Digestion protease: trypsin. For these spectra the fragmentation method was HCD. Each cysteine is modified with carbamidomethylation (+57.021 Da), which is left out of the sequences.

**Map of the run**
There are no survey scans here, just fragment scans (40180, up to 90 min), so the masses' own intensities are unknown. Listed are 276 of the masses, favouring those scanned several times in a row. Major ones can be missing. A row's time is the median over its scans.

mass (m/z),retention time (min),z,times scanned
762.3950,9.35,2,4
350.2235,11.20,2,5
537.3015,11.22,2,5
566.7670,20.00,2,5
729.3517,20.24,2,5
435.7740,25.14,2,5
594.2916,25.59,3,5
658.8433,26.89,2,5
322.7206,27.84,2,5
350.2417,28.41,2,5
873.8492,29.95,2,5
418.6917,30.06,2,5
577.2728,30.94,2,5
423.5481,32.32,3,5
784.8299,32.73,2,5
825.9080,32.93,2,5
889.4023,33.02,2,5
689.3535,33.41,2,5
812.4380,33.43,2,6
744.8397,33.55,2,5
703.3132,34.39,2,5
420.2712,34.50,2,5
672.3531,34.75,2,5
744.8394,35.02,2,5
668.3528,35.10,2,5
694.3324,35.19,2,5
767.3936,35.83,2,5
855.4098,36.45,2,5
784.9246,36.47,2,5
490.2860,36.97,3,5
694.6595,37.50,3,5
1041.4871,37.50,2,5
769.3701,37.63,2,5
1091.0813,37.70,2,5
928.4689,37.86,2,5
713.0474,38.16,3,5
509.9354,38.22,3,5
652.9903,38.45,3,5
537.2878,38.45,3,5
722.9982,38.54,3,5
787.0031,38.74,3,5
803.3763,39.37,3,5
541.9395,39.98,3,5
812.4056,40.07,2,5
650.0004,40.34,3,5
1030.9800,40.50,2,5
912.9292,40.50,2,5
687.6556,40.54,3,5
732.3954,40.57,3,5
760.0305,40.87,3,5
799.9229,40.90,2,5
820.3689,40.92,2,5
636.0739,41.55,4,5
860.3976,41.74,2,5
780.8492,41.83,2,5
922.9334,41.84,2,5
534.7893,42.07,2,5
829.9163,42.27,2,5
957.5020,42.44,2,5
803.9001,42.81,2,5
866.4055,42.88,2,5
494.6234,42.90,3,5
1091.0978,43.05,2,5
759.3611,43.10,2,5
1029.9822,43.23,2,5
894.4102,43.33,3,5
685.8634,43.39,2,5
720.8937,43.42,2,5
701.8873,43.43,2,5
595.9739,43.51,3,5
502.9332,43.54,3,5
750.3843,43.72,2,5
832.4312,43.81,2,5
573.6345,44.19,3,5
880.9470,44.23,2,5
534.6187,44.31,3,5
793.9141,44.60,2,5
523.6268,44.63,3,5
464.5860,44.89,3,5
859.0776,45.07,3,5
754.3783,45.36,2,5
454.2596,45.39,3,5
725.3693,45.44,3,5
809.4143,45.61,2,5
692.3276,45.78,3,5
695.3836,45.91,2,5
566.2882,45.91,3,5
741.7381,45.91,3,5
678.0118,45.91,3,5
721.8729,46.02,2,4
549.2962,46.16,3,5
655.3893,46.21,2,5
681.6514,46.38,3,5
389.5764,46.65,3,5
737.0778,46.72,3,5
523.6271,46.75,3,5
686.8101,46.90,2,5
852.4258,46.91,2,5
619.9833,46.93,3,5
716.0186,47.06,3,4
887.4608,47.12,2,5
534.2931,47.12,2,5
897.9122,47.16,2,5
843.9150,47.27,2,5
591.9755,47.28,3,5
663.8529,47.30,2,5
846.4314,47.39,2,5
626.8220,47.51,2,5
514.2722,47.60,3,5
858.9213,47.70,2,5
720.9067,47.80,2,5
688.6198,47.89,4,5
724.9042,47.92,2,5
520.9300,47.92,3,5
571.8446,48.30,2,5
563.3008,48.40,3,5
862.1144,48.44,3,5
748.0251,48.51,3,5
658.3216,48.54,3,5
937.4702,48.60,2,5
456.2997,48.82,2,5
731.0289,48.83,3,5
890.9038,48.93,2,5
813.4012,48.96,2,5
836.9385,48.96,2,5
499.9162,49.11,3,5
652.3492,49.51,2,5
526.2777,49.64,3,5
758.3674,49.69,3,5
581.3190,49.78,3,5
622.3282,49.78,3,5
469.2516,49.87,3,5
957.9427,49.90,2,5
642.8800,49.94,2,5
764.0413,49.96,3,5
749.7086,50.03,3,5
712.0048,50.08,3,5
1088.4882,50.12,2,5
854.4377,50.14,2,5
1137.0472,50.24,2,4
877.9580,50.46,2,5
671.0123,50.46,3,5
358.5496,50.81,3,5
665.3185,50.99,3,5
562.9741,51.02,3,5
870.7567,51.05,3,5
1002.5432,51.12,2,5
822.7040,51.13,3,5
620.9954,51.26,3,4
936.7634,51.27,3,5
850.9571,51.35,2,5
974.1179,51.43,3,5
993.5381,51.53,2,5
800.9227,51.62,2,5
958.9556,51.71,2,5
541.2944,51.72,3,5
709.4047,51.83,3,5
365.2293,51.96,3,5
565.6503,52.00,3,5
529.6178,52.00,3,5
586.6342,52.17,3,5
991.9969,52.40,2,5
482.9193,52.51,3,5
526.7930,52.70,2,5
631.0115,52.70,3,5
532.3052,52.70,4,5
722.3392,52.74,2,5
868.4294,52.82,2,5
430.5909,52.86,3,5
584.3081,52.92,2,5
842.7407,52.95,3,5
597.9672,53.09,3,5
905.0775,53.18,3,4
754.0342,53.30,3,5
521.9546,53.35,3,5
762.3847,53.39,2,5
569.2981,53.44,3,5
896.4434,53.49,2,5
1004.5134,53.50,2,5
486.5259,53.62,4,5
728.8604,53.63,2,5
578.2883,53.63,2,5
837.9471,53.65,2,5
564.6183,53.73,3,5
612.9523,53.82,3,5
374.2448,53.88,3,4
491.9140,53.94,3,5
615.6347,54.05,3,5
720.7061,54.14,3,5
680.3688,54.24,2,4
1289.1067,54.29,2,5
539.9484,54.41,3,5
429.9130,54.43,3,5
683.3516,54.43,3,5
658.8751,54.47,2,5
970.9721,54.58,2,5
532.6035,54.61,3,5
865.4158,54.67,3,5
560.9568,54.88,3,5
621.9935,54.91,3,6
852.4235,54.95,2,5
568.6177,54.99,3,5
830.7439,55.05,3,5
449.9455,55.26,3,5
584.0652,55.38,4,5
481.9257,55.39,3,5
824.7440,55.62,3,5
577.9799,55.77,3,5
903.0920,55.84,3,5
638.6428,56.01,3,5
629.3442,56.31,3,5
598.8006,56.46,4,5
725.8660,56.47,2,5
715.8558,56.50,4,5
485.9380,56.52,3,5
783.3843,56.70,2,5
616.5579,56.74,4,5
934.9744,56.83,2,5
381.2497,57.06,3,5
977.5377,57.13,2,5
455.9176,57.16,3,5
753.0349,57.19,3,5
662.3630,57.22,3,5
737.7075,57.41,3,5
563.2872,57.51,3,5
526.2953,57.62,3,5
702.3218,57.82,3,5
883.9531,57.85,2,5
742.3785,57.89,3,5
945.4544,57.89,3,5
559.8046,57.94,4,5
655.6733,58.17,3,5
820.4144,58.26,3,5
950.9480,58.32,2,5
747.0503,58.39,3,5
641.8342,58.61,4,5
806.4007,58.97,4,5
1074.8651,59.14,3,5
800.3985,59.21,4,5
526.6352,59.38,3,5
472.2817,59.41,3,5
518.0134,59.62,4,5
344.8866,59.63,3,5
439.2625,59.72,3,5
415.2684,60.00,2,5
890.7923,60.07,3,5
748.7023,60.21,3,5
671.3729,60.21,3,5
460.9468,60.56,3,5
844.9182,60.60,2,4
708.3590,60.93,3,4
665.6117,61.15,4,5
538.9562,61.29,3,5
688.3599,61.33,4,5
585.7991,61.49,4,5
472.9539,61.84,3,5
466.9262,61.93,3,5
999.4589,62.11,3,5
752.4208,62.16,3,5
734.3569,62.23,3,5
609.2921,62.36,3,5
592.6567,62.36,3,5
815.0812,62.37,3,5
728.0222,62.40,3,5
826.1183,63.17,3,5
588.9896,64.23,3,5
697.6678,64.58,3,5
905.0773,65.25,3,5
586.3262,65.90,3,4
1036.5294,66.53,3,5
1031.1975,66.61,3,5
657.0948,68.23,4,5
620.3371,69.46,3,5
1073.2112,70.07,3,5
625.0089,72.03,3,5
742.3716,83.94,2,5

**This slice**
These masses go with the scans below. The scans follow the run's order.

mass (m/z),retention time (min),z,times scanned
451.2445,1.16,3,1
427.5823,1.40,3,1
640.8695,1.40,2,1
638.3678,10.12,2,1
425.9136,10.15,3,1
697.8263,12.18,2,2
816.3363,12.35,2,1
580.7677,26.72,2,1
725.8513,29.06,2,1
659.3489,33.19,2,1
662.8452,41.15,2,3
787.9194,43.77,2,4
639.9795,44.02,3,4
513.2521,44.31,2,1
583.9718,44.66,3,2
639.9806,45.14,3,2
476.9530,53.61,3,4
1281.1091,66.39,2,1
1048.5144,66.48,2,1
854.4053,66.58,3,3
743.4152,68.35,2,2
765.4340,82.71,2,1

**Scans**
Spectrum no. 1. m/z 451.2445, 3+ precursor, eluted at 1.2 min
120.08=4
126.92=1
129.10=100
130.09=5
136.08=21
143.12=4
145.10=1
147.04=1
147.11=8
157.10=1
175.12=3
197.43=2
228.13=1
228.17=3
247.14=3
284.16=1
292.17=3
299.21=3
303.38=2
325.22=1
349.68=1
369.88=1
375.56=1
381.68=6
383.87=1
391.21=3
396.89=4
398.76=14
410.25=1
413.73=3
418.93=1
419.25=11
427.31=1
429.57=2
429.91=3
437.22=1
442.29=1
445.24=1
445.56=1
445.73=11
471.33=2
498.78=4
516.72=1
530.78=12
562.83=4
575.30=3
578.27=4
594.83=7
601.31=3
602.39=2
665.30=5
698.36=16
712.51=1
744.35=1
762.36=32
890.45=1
Peptide call: YKAVKPSGSMQR
Estimated probability: 99%
Close rivals: n/a
Explained peaks:
mz,ion
136.08,Imm-Y
175.12,y1
292.17,b2
299.21,int. KAV
325.22,int. VKP
381.68,y7++
396.89,y11+++
427.31,int. KAVK
437.22,y8-NH3++
445.24,precursor-H2O+++
445.56,precursor-NH3+++
445.73,y8++
530.78,y10++
578.27,y5
594.83,y11++
665.30,y6
744.35,y7-H2O
762.36,y7
890.45,y8

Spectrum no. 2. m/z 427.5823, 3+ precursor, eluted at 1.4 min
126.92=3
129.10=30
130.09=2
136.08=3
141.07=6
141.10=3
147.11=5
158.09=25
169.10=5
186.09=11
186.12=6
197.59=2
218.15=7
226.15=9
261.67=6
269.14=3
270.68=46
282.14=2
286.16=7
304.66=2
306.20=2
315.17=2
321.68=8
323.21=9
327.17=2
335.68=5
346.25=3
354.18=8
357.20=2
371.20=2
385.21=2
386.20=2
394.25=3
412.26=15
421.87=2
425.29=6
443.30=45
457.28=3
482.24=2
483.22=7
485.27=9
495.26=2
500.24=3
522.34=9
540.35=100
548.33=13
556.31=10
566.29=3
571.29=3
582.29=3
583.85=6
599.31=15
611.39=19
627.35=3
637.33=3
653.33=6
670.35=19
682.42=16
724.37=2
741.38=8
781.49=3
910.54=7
Peptide call: NAGKEVAAPPKAK
Estimated probability: 99%
Close rivals: n/a
Explained peaks:
mz,ion
129.10,y1-H2O
130.09,y1-NH3
141.10,int. AP-CO
147.11,y1
158.09,a2
169.10,int. AP
186.09,b2
186.12,int. GK
218.15,y2
226.15,int. PK
270.68,y5++
306.20,y6++
315.17,int. GKE
323.21,int. PPK
327.17,b7-NH3++
335.68,b7++
346.25,y3
354.18,b4-NH3
371.20,b4
394.25,int. APPK
425.29,y4-H2O
443.30,y4
482.24,b5-H2O
483.22,b5-NH3
500.24,b5
540.35,y5
548.33,y11++
582.29,b6-NH3
583.85,y12++
599.31,b6
611.39,y6
653.33,b7-NH3
670.35,b7
682.42,y7
741.38,b8
781.49,y8
910.54,y9

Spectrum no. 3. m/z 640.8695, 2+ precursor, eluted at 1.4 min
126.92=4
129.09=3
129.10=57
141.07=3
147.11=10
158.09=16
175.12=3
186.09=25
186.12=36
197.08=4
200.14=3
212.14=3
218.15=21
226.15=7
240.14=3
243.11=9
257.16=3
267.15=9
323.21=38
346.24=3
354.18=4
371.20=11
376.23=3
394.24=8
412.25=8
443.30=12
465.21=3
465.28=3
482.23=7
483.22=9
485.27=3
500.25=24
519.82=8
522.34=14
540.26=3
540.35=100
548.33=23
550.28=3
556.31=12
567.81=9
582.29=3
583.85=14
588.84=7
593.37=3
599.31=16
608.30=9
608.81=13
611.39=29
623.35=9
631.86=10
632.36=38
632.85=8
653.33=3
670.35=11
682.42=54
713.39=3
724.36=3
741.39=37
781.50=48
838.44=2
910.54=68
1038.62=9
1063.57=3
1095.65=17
Same neutral mass as scan 2, at another charge and at about the same time. Recurring here: scan 2's y4, y5, y6, y7, y8, y9, y11++ and y12++.
Peptide call: NAGKEVAAPPKAK
Estimated probability: 99%
Close rivals: n/a
Explained peaks:
mz,ion
129.10,y1-H2O
147.11,y1
158.09,a2
186.09,b2
186.12,int. GK
200.14,y2-H2O
218.15,y2
226.15,int. PK
240.14,int. AAP
243.11,b3
257.16,int. AGK
323.21,int. PPK
346.24,y3
354.18,b4-NH3
371.20,b4
394.24,int. APPK
443.30,y4
482.23,b5-H2O
483.22,b5-NH3
500.25,b5
519.82,y10++
540.35,y5
548.33,y11++
567.81,b12++
582.29,b6-NH3
583.85,y12++
599.31,b6
611.39,y6
631.86,precursor-H2O++
632.36,precursor-NH3++
653.33,b7-NH3
670.35,b7
682.42,y7
713.39,a8
724.36,b8-NH3
741.39,b8
781.50,y8
838.44,b9
910.54,y9
1038.62,y10
1063.57,b11
1095.65,y11

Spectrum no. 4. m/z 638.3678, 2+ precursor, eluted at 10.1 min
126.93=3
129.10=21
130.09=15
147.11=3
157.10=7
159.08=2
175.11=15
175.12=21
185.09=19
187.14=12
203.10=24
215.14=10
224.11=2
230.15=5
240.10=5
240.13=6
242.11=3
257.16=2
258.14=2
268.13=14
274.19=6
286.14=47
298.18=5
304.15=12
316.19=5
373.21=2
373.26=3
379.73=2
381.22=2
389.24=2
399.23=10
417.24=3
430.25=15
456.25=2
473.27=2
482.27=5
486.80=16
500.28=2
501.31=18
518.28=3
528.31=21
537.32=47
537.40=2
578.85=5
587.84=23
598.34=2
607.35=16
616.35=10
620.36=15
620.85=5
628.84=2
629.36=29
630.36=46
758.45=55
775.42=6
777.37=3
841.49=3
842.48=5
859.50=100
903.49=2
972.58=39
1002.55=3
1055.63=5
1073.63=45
Peptide call: TTTLTKEQVVR
Estimated probability: 99%
Close rivals: n/a
Explained peaks:
mz,ion
175.11,a2
175.12,y1
185.09,b2-H2O
187.14,int. TL-CO
203.10,b2
215.14,int. TL
230.15,int. TK
240.13,int. KE-H2O
257.16,y2-NH3
258.14,int. KE
274.19,y2
286.14,b3-H2O
298.18,int. TTL-H2O
304.15,b3
316.19,int. TTL
373.26,y3
379.73,y6++
399.23,b4-H2O
417.24,b4
430.25,y7++
456.25,int. EQVV
486.80,y8++
500.28,b5-H2O
501.31,y4
518.28,b5
528.31,y9-H2O++
537.32,y9++
578.85,y10-H2O++
587.84,y10++
629.36,precursor-H2O++
630.36,y5
758.45,y6
775.42,b7
841.49,y7-H2O
842.48,y7-NH3
859.50,y7
903.49,b8
972.58,y8
1002.55,b9
1055.63,y9-H2O
1073.63,y9

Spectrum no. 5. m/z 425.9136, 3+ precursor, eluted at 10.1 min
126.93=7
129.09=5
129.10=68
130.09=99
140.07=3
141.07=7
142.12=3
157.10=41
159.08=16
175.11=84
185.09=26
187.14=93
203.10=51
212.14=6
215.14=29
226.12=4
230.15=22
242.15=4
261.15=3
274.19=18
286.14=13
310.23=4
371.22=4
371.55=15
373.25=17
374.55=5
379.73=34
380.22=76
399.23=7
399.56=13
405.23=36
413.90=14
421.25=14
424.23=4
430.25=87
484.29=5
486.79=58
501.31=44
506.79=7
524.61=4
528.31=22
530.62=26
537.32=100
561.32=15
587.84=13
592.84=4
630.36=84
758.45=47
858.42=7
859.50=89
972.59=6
The same neutral mass as scan 4, in a different charge state and at about the same time. Shared peaks include scan 4's y6, y6++, y7, y7++, y8, y8++, y9++ and y10++.
Peptide call: TTTLTKEQVVR
Estimated probability: 99%
Close rivals: n/a
Explained peaks:
mz,ion
175.11,a2
185.09,b2-H2O
187.14,int. TL-CO
203.10,b2
212.14,int. TK-H2O
215.14,int. TL
230.15,int. TK
274.19,y2
286.14,b3-H2O
371.22,y6-NH3++
373.25,y3
379.73,y6++
421.25,y7-H2O++
430.25,y7++
484.29,y4-NH3
486.79,y8++
501.31,y4
528.31,y9-H2O++
537.32,y9++
587.84,y10++
630.36,y5
758.45,y6
859.50,y7
972.59,y8

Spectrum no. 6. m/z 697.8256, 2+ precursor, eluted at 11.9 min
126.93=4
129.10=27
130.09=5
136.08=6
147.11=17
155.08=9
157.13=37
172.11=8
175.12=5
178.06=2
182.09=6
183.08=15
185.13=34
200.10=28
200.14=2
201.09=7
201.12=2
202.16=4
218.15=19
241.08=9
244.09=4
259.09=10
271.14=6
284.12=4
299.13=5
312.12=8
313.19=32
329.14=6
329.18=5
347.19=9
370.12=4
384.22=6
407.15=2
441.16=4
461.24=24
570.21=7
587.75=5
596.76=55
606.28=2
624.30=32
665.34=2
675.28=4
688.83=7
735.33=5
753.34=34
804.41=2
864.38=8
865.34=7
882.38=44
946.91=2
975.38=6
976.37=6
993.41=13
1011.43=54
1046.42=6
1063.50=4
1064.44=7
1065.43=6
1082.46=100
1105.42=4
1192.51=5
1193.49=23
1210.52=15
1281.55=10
Peptide call: LAQAEEEYNEAK
Estimated probability: 99%
Close rivals: n/a
Explained peaks:
mz,ion
129.10,y1-H2O
130.09,y1-NH3
136.08,Imm-Y
147.11,y1
157.13,a2
172.11,int. AQ-CO
183.08,int. AE-H2O
185.13,b2
200.10,int. AQ
200.14,y2-H2O
201.09,int. AE
201.12,y2-NH3
218.15,y2
241.08,int. EE-H2O
244.09,int. NE
259.09,int. EE
271.14,int. AQA
313.19,b3
329.14,int. QAE
329.18,y3-H2O
347.19,y3
384.22,b4
407.15,int. EYN
461.24,y4
596.76,y10-H2O++
624.30,y5
735.33,y6-H2O
753.34,y6
864.38,y7-H2O
882.38,y7
993.41,y8-H2O
1011.43,y8
1065.43,y9-NH3
1082.46,y9
1192.51,y10-H2O
1193.49,y10-NH3
1210.52,y10
1281.55,y11

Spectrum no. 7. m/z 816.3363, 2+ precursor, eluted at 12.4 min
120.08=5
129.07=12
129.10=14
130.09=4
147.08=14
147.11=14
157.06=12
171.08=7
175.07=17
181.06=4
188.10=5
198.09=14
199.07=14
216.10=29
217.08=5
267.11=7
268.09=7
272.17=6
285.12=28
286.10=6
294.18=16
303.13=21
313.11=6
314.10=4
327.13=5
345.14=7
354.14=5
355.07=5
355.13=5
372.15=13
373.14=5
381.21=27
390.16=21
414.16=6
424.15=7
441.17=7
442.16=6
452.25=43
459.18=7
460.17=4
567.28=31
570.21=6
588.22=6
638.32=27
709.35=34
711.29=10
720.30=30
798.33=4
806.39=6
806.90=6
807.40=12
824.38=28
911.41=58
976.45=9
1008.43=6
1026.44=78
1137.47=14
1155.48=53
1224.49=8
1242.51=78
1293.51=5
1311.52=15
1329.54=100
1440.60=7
Peptide call: SSQSSEDSDAADASFK
Estimated probability: 99%
Close rivals: n/a
Explained peaks:
mz,ion
120.08,Imm-F
129.10,y1-H2O
130.09,y1-NH3
147.08,a2
147.11,y1
157.06,b2-H2O
175.07,b2
188.10,int. SQ-CO
198.09,int. SQ-H2O
199.07,int. SE-H2O
216.10,int. SQ
217.08,int. SE
285.12,b3-H2O
286.10,b3-NH3
294.18,y2
303.13,b3
345.14,int. SDAA
372.15,b4-H2O
373.14,b4-NH3
381.21,y3
390.16,b4
452.25,y4
459.18,b5-H2O
460.17,b5-NH3
567.28,y5
588.22,b6-H2O
638.32,y6
709.35,y7
720.30,y14-H2O++
824.38,y8
911.41,y9
1008.43,y10-H2O
1026.44,y10
1137.47,y11-H2O
1155.48,y11
1224.49,y12-H2O
1242.51,y12
1311.52,y13-H2O
1329.54,y13

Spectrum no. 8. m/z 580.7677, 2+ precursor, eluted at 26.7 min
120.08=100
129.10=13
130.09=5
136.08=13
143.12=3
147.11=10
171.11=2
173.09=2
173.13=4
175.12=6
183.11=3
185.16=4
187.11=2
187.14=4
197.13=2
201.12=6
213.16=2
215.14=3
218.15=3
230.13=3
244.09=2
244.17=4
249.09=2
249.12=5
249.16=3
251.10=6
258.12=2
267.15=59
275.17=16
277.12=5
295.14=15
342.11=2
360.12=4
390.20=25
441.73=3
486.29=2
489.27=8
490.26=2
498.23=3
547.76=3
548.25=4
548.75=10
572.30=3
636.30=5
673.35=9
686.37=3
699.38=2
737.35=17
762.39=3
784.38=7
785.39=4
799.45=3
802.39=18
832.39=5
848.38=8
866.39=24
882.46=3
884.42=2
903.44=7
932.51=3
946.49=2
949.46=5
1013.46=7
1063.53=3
Peptide call: FFETM[+15.9949]VN[+0.9840]GAK
Estimated probability: 99%
Close rivals: n/a
Explained peaks:
mz,ion
120.08,Imm-F
129.10,y1-H2O
130.09,y1-NH3
147.11,y1
201.12,y2-NH3
218.15,y2
244.09,int. N[+0.9840]GA
249.09,int. TM[+15.9949]
249.12,int. FE-CO
267.15,a2
275.17,y3
277.12,int. FE
295.14,b2
390.20,y4
489.27,y5
498.23,y9-H2O++
572.30,y6-CH4SO
636.30,y6
673.35,y7-CH4SO
737.35,y7
802.39,y8-CH4SO
848.38,y8-H2O
866.39,y8
949.46,y9-CH4SO
1013.46,y9

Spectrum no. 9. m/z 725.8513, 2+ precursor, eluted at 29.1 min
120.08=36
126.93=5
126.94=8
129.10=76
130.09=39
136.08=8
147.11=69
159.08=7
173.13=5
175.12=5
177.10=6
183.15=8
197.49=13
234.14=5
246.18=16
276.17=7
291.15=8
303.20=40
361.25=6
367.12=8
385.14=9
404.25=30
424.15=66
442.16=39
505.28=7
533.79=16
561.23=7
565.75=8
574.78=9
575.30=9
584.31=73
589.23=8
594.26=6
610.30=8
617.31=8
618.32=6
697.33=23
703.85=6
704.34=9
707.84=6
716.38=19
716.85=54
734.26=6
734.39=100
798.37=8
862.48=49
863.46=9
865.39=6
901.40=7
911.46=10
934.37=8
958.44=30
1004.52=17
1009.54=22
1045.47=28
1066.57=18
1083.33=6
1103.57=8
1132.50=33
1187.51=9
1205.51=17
Peptide call: unassigned

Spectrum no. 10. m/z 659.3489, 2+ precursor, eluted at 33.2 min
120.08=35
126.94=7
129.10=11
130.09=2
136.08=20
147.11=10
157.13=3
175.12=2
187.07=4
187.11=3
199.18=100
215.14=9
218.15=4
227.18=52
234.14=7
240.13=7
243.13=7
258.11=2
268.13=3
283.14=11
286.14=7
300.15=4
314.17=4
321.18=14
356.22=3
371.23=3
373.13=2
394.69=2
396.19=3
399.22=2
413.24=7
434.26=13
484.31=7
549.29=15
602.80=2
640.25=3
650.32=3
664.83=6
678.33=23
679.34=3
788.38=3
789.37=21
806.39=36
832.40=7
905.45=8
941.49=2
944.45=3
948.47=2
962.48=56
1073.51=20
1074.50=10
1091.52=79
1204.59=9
Peptide call: LLEGVQEDLSSK
Estimated probability: 99%
Close rivals: n/a
Explained peaks:
mz,ion
129.10,y1-H2O
130.09,y1-NH3
147.11,y1
187.07,int. EG
199.18,a2
215.14,int. LE-CO
227.18,b2
234.14,y2
243.13,int. LE
258.11,int. QE
268.13,int. EGV-H2O
286.14,int. EGV
300.15,int. LEG
321.18,y3
356.22,b3
373.13,int. QED
394.69,y7-H2O++
399.22,int. LEGV
413.24,b4
434.26,y4
549.29,y5
602.80,y11++
678.33,y6
788.38,y7-H2O
789.37,y7-NH3
806.39,y7
905.45,y8
962.48,y9
1073.51,y10-H2O
1074.50,y10-NH3
1091.52,y10
1204.59,y11

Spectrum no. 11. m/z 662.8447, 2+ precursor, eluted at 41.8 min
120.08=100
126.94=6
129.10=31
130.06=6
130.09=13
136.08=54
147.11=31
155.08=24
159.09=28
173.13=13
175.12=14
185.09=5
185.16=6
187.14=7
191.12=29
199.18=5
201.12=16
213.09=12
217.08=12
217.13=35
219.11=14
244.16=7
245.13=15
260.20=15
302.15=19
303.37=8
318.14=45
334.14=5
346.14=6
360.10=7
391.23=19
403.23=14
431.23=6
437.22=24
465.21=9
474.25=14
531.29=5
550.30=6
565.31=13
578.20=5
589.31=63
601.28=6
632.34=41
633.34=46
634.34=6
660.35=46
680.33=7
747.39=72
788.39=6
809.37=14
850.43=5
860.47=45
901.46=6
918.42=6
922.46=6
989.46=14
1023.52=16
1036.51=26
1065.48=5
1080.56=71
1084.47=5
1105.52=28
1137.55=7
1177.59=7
Peptide call: FPGYISPSSEIK
Estimated probability: 99%
Close rivals: n/a
Explained peaks:
mz,ion
120.08,Imm-F
129.10,y1-H2O
130.09,y1-NH3
136.08,Imm-Y
147.11,y1
155.08,int. PG
173.13,int. IS-CO
185.09,int. SP
201.12,int. IS
217.08,int. SE
217.13,a2
245.13,b2
260.20,y2
302.15,b3
318.14,int. PGY
437.22,a4
465.21,b4
589.31,y11++
660.35,y6
747.39,y7
860.47,y8
918.42,b9-H2O
1023.52,y9
1065.48,b10
1080.56,y10
1177.59,y11

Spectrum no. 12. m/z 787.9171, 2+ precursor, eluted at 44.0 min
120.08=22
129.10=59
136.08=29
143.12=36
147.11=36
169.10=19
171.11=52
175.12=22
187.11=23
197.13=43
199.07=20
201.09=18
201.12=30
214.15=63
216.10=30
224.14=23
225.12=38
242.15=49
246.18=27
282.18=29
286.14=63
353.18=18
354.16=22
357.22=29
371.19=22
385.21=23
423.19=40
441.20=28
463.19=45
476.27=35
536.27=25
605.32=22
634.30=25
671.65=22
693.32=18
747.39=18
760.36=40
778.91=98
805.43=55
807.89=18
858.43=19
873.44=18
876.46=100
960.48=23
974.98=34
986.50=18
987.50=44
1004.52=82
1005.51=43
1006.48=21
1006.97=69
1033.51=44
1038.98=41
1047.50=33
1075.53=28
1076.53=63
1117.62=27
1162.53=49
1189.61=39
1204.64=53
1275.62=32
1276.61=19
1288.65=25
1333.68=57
Peptide call: VADVIAEQLGVESDK via the M+2 peak
Estimated probability: 85%
Close rivals: n/a
Explained peaks:
mz,ion
129.10,y1-H2O
143.12,a2
147.11,y1
171.11,b2
286.14,b3
357.22,a4
385.21,b4
634.30,y6
747.39,y7
1075.53,y10
1076.53,y10 13C

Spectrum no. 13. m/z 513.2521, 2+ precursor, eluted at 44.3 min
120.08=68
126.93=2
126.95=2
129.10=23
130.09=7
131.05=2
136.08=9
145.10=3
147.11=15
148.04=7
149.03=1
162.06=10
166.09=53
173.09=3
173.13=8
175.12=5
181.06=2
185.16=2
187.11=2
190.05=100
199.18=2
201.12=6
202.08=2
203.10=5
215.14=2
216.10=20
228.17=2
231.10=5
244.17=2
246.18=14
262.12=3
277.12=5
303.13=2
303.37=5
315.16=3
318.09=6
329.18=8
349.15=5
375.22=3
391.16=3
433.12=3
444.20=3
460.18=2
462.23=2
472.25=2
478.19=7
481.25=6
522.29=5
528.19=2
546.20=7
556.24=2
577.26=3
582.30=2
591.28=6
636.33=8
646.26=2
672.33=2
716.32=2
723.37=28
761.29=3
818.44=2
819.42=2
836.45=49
Peptide call: [+42.0106]-M[+15.9949]LSNFEVK
Estimated probability: 99%
Close rivals: n/a
Explained peaks:
mz,ion
120.08,Imm-F
129.10,y1-H2O
130.09,y1-NH3
147.11,y1
162.06,a1
173.13,int. LS-CO
190.05,b1
201.12,int. LS
202.08,int. SN
228.17,y2-H2O
246.18,y2
262.12,int. NF
277.12,int. FE
303.13,b2
315.16,int. LSN
349.15,int. SNF
375.22,y3
391.16,int. NFE
478.19,int. SNFE
481.25,precursor-CH4SO++
522.29,y4
636.33,y5
716.32,b6-CH4SO
723.37,y6
818.44,y7-H2O
819.42,y7-NH3
836.45,y7

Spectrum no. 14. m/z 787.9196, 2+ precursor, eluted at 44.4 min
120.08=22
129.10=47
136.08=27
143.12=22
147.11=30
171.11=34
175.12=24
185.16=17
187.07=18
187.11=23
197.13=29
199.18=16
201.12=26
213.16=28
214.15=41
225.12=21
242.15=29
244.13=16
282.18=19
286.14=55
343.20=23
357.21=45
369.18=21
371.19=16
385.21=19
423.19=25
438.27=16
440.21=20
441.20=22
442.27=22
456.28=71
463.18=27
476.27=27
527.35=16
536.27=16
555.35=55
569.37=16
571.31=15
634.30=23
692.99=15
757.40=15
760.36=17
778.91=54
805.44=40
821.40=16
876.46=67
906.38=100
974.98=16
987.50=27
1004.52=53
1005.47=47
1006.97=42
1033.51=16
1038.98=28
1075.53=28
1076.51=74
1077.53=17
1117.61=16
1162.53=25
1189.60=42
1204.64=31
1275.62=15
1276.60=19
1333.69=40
Peptide call: VADVIAEQ[+0.9840]LGVESDK via the M+1 peak
Estimated probability: 70%
Close rivals: n/a
Explained peaks:
mz,ion
129.10,y1-H2O
143.12,a2
147.11,y1
171.11,b2
244.13,y2-H2O
286.14,b3
357.21,a4
385.21,b4
634.30,y6
1005.47,y9
1076.51,y10
1189.60,y11

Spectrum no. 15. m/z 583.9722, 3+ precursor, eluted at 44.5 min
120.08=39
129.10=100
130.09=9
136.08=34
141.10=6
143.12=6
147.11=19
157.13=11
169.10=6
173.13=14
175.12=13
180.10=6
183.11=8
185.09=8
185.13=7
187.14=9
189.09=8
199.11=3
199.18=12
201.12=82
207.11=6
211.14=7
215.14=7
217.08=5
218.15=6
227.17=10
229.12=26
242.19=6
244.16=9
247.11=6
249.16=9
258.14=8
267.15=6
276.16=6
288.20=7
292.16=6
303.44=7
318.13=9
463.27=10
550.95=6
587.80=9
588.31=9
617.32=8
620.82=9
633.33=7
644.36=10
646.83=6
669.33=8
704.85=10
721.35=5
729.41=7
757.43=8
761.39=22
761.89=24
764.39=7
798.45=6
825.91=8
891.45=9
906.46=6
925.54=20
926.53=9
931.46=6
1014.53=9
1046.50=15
Peptide call: DILAYKDSDGSPLVEK
Estimated probability: 90%
Close rivals: n/a
Explained peaks:
mz,ion
129.10,y1-H2O
130.09,y1-NH3
136.08,Imm-Y
147.11,y1
201.12,a2
229.12,b2
258.14,y2-H2O
276.16,y2
587.80,y11++
669.33,y12++
704.85,y13++
729.41,y7
761.39,y14++
761.89,y14++ 13C
906.46,b8
931.46,y9
1046.50,y10

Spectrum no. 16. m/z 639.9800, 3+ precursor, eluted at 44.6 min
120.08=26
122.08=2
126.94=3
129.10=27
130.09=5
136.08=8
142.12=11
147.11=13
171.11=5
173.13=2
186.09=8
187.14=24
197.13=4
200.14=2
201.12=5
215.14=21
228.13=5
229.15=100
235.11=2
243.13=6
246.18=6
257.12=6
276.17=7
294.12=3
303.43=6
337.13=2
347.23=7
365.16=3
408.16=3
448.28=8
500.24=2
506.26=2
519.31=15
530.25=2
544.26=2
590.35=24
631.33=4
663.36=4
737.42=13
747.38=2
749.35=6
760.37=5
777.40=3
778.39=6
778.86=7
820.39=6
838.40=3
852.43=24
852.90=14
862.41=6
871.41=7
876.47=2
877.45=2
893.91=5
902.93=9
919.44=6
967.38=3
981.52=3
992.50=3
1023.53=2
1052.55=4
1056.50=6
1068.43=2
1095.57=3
Peptide call: ITFKEQDGM[+15.9949]DFAATTVK
Estimated probability: 99%
Close rivals: n/a
Explained peaks:
mz,ion
120.08,Imm-F
129.10,y1-H2O
130.09,y1-NH3
147.11,y1
173.13,int. TV-CO
187.14,a2
197.13,b2-H2O
201.12,int. TV
215.14,b2
229.15,y2-NH3
246.18,y2
276.17,int. FK
347.23,y3
448.28,y4
500.24,y9++
506.26,int. TFKE
519.31,y5
590.35,y6
737.42,y7
778.86,y14++
852.43,y8
862.41,b7
893.91,y16-H2O++
902.93,y16++
919.44,b8
992.50,y10-CH4SO
1056.50,y10

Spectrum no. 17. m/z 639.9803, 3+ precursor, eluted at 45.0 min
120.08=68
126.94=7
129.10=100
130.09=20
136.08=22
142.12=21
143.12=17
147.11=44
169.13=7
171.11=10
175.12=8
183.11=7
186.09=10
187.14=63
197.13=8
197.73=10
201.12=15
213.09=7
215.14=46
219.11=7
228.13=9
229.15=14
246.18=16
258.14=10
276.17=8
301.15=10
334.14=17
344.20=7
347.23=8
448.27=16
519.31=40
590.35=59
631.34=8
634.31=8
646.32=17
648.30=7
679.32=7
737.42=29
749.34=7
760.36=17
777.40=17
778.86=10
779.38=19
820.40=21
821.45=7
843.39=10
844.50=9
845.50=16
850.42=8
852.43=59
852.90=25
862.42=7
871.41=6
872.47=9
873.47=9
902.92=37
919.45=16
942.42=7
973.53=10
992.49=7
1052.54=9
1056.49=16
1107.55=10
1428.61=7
Same precursor as scan 16 and at about the same time. Recurring here: scan 16's y3, y4, y5, y6, y7, y10, y14++ and y16++.
Peptide call: ITFKEQDGM[+15.9949]DFAATTVK
Estimated probability: 99%
Close rivals: n/a
Explained peaks:
mz,ion
120.08,Imm-F
129.10,y1-H2O
130.09,y1-NH3
147.11,y1
183.11,int. TV-H2O
187.14,a2
197.13,b2-H2O
201.12,int. TV
215.14,b2
219.11,int. FA
229.15,y2-NH3
246.18,y2
258.14,int. KE
276.17,int. FK
334.14,int. DFA
344.20,b3-H2O
347.23,y3
448.27,y4
519.31,y5
590.35,y6
634.31,precursor-NH3+++
737.42,y7
778.86,y14++
843.39,y15-H2O++
862.42,b7
902.92,y16++
919.45,b8
1056.49,y10
1428.61,y13

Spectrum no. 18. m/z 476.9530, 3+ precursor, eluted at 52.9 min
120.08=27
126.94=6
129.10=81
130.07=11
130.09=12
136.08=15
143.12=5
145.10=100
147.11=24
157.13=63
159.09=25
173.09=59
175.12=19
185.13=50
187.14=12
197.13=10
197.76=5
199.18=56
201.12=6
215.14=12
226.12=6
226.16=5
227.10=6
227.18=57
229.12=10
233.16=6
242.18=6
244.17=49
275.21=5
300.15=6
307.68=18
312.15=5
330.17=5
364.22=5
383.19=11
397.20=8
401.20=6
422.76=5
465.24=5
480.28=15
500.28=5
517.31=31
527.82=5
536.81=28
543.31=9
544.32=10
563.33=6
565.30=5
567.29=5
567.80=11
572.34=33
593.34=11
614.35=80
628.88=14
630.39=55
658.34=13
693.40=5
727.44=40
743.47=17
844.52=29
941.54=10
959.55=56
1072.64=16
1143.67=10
Peptide call: TAIAIDTIINQKK
Estimated probability: 99%
Close rivals: n/a
Explained peaks:
mz,ion
129.10,y1-H2O
130.09,y1-NH3
145.10,a2
147.11,y1
173.09,b2
275.21,y2
300.15,int. AID
330.17,int. IDT
401.20,int. AIDT
422.76,y7++
480.28,y8++
500.28,y4-NH3
517.31,y4
527.82,y9-H2O++
536.81,y9++
563.33,y10-H2O++
572.34,y10++
628.88,y11++
630.39,y5
743.47,y6
844.52,y7
941.54,y8-H2O
959.55,y8
1072.64,y9
1143.67,y10

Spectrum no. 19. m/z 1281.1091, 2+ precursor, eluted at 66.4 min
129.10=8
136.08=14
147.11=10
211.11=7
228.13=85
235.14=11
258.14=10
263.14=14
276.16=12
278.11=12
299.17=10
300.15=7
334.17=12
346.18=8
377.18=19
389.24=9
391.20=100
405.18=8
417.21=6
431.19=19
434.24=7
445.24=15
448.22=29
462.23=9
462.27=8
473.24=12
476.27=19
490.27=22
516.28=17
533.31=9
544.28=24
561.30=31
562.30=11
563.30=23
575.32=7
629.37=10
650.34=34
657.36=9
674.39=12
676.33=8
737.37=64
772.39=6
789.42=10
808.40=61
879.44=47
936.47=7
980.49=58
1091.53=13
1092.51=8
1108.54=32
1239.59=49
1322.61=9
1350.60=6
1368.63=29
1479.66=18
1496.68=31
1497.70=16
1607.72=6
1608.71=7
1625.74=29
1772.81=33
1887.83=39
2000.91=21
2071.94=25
Peptide call: LNYVALDFEQEMQTAASSSSLEK
Estimated probability: 99%
Close rivals: n/a
Explained peaks:
mz,ion
129.10,y1-H2O
136.08,Imm-Y
147.11,y1
211.11,b2-NH3
228.13,b2
235.14,int. YV-CO
258.14,y2-H2O
263.14,int. YV
276.16,y2
278.11,int. NY
300.15,int. ALD
334.17,int. YVA
377.18,int. NYV
389.24,y3
391.20,b3
405.18,int. FEQ
448.22,int. NYVA
462.27,a4
473.24,b4-NH3
476.27,y4
490.27,b4
533.31,a5
544.28,b5-NH3
561.30,b5
563.30,y5
650.34,y6
657.36,b6-NH3
674.39,b6
737.37,y7
772.39,b7-NH3
789.42,b7
808.40,y8
879.44,y9
936.47,b8
980.49,y10
1091.53,y11-NH3
1108.54,y11
1239.59,y12
1322.61,b11
1350.60,y13-H2O
1368.63,y13
1479.66,y14-NH3
1496.68,y14
1607.72,y15-H2O
1608.71,y15-NH3
1625.74,y15
1772.81,y16
1887.83,y17
2000.91,y18
2071.94,y19

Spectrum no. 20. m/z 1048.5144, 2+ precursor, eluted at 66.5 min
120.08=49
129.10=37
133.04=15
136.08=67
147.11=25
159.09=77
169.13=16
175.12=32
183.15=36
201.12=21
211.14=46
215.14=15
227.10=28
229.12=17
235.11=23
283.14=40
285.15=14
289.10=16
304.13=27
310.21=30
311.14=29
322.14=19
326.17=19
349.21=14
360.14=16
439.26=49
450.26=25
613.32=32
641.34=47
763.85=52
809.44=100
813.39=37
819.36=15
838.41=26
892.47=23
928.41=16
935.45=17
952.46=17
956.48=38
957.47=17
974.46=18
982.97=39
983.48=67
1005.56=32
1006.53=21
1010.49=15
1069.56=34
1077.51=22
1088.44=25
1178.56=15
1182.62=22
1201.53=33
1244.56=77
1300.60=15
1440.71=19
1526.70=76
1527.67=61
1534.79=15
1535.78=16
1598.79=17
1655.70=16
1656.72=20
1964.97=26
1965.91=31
Peptide call: FYWGTEEILM[+15.9949]PVYTTTK via the M+1 peak
Estimated probability: 99%
Close rivals: n/a
Explained peaks:
mz,ion
120.08,Imm-F
129.10,y1-H2O
136.08,Imm-Y
147.11,y1
159.09,Imm-W
283.14,a2
311.14,b2
349.21,y3
450.26,y4
613.32,y5
809.44,y7
956.48,y8
974.46,y16++
1005.56,y9-CH4SO
1069.56,y9
1440.71,y12
1534.79,y14-CH4SO
1598.79,y14

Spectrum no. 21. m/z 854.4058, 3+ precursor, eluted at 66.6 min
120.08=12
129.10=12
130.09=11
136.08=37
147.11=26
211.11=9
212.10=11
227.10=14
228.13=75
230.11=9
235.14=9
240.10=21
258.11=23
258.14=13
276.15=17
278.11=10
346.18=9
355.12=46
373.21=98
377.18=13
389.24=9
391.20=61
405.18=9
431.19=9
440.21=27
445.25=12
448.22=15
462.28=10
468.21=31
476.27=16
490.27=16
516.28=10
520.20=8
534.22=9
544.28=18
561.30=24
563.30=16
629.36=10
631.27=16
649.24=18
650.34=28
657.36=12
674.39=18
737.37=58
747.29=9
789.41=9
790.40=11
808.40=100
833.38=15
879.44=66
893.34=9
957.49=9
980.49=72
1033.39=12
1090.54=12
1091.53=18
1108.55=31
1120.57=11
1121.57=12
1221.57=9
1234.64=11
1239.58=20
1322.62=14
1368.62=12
The same neutral mass as scan 19, at another charge and at about the same time. Shared peaks include that scan's y6, y7, y8, y9, y10, y11, y12 and y13.
Peptide call: LNYVALDFEQEMQTAASSSSLEK
Estimated probability: 99%
Close rivals: n/a
Explained peaks:
mz,ion
120.08,Imm-F
129.10,y1-H2O
130.09,y1-NH3
136.08,Imm-Y
147.11,y1
211.11,b2-NH3
212.10,int. QT-H2O
228.13,b2
230.11,int. QT
240.10,int. EQ-H2O
258.11,int. EQ
258.14,y2-H2O
276.15,y2
278.11,int. NY
377.18,int. NYV
389.24,y3
391.20,b3
405.18,int. FEQ
448.22,int. NYVA
476.27,y4
490.27,b4
520.20,int. DFEQ
534.22,int. FEQE
544.28,b5-NH3
561.30,b5
563.30,y5
650.34,y6
657.36,b6-NH3
674.39,b6
737.37,y7
789.41,b7
790.40,y8-H2O
808.40,y8
879.44,y9
980.49,y10
1090.54,y11-H2O
1091.53,y11-NH3
1108.55,y11
1221.57,y12-H2O
1239.58,y12
1322.62,b11
1368.62,y13

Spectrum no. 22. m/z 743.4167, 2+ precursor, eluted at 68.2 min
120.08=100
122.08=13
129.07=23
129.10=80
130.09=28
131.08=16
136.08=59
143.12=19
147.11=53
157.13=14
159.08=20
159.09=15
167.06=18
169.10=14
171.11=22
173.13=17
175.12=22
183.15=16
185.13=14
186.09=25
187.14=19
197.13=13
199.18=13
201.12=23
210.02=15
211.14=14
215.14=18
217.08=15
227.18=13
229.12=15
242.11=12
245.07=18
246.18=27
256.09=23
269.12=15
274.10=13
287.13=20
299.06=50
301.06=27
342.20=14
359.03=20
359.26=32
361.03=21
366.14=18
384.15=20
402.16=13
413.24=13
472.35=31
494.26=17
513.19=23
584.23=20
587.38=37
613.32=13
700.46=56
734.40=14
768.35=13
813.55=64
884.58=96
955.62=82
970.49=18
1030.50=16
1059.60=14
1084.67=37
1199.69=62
Peptide call: GAGTDEAALIDILVK
Estimated probability: 90%
Close rivals: n/a
Explained peaks:
mz,ion
129.07,b2
129.10,y1-H2O
130.09,y1-NH3
131.08,int. GT-CO
147.11,y1
157.13,int. AL-CO
159.08,int. GT
185.13,int. AL
186.09,b3
199.18,int. LI-CO
201.12,int. ID-CO
217.08,int. TD
227.18,int. LI
229.12,int. ID
245.07,int. DE
246.18,y2
256.09,int. GTD-H2O
269.12,b4-H2O
274.10,int. GTD
287.13,b4
342.20,int. LID
359.26,y3
384.15,b5-H2O
402.16,b5
413.24,int. ALID
472.35,y4
513.19,b6-H2O
584.23,b7-H2O
587.38,y5
700.46,y6
734.40,precursor-H2O++
768.35,b9-H2O
813.55,y7
884.58,y8
955.62,y9
1199.69,y11

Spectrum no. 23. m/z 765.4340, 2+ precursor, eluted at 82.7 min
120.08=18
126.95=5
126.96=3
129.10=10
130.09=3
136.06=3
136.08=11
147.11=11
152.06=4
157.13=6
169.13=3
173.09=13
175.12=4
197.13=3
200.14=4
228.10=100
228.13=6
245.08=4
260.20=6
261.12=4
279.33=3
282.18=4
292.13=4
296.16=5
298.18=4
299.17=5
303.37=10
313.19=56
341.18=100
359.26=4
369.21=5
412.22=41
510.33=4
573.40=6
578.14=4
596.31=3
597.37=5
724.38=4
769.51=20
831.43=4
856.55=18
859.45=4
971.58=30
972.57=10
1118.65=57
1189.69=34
Peptide call: [+42.0106]-ANLAFDSPVTLVIK
Estimated probability: 99%
Close rivals: n/a
Explained peaks:
mz,ion
120.08,Imm-F
129.10,y1-H2O
130.09,y1-NH3
147.11,y1
169.13,int. PV-CO
197.13,int. PV
200.14,int. NL-CO
228.10,b2
228.13,int. NL
260.20,y2
298.18,int. PVT
299.17,int. NLA
313.19,a3
341.18,b3
359.26,y3
412.22,b4
510.33,int. PVTLV
573.40,y5
769.51,y7
856.55,y8
971.58,y9
1118.65,y10
1189.69,y11

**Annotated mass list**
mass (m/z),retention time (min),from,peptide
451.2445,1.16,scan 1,YKAVKPSGSMQR
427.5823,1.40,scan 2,NAGKEVAAPPKAK
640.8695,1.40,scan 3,NAGKEVAAPPKAK
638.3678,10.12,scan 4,TTTLTKEQVVR
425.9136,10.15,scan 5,TTTLTKEQVVR
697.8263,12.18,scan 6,LAQAEEEYNEAK
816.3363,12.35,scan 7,SSQSSEDSDAADASFK
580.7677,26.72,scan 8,FFETM[+15.9949]VN[+0.9840]GAK
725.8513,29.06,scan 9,unlabelled
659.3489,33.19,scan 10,LLEGVQEDLSSK
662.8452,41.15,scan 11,FPGYISPSSEIK
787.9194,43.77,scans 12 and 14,VADVIAEQLGVESDK via the M+2 peak
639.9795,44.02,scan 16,ITFKEQDGM[+15.9949]DFAATTVK
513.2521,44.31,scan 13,[+42.0106]-M[+15.9949]LSNFEVK
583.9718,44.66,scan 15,DILAYKDSDGSPLVEK
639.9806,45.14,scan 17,ITFKEQDGM[+15.9949]DFAATTVK
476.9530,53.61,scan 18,TAIAIDTIINQKK
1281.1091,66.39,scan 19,LNYVALDFEQEMQTAASSSSLEK
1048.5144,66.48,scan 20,FYWGTEEILM[+15.9949]PVYTTTK via the M+1 peak
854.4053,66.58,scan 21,LNYVALDFEQEMQTAASSSSLEK
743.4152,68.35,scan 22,GAGTDEAALIDILVK
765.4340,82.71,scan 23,[+42.0106]-ANLAFDSPVTLVIK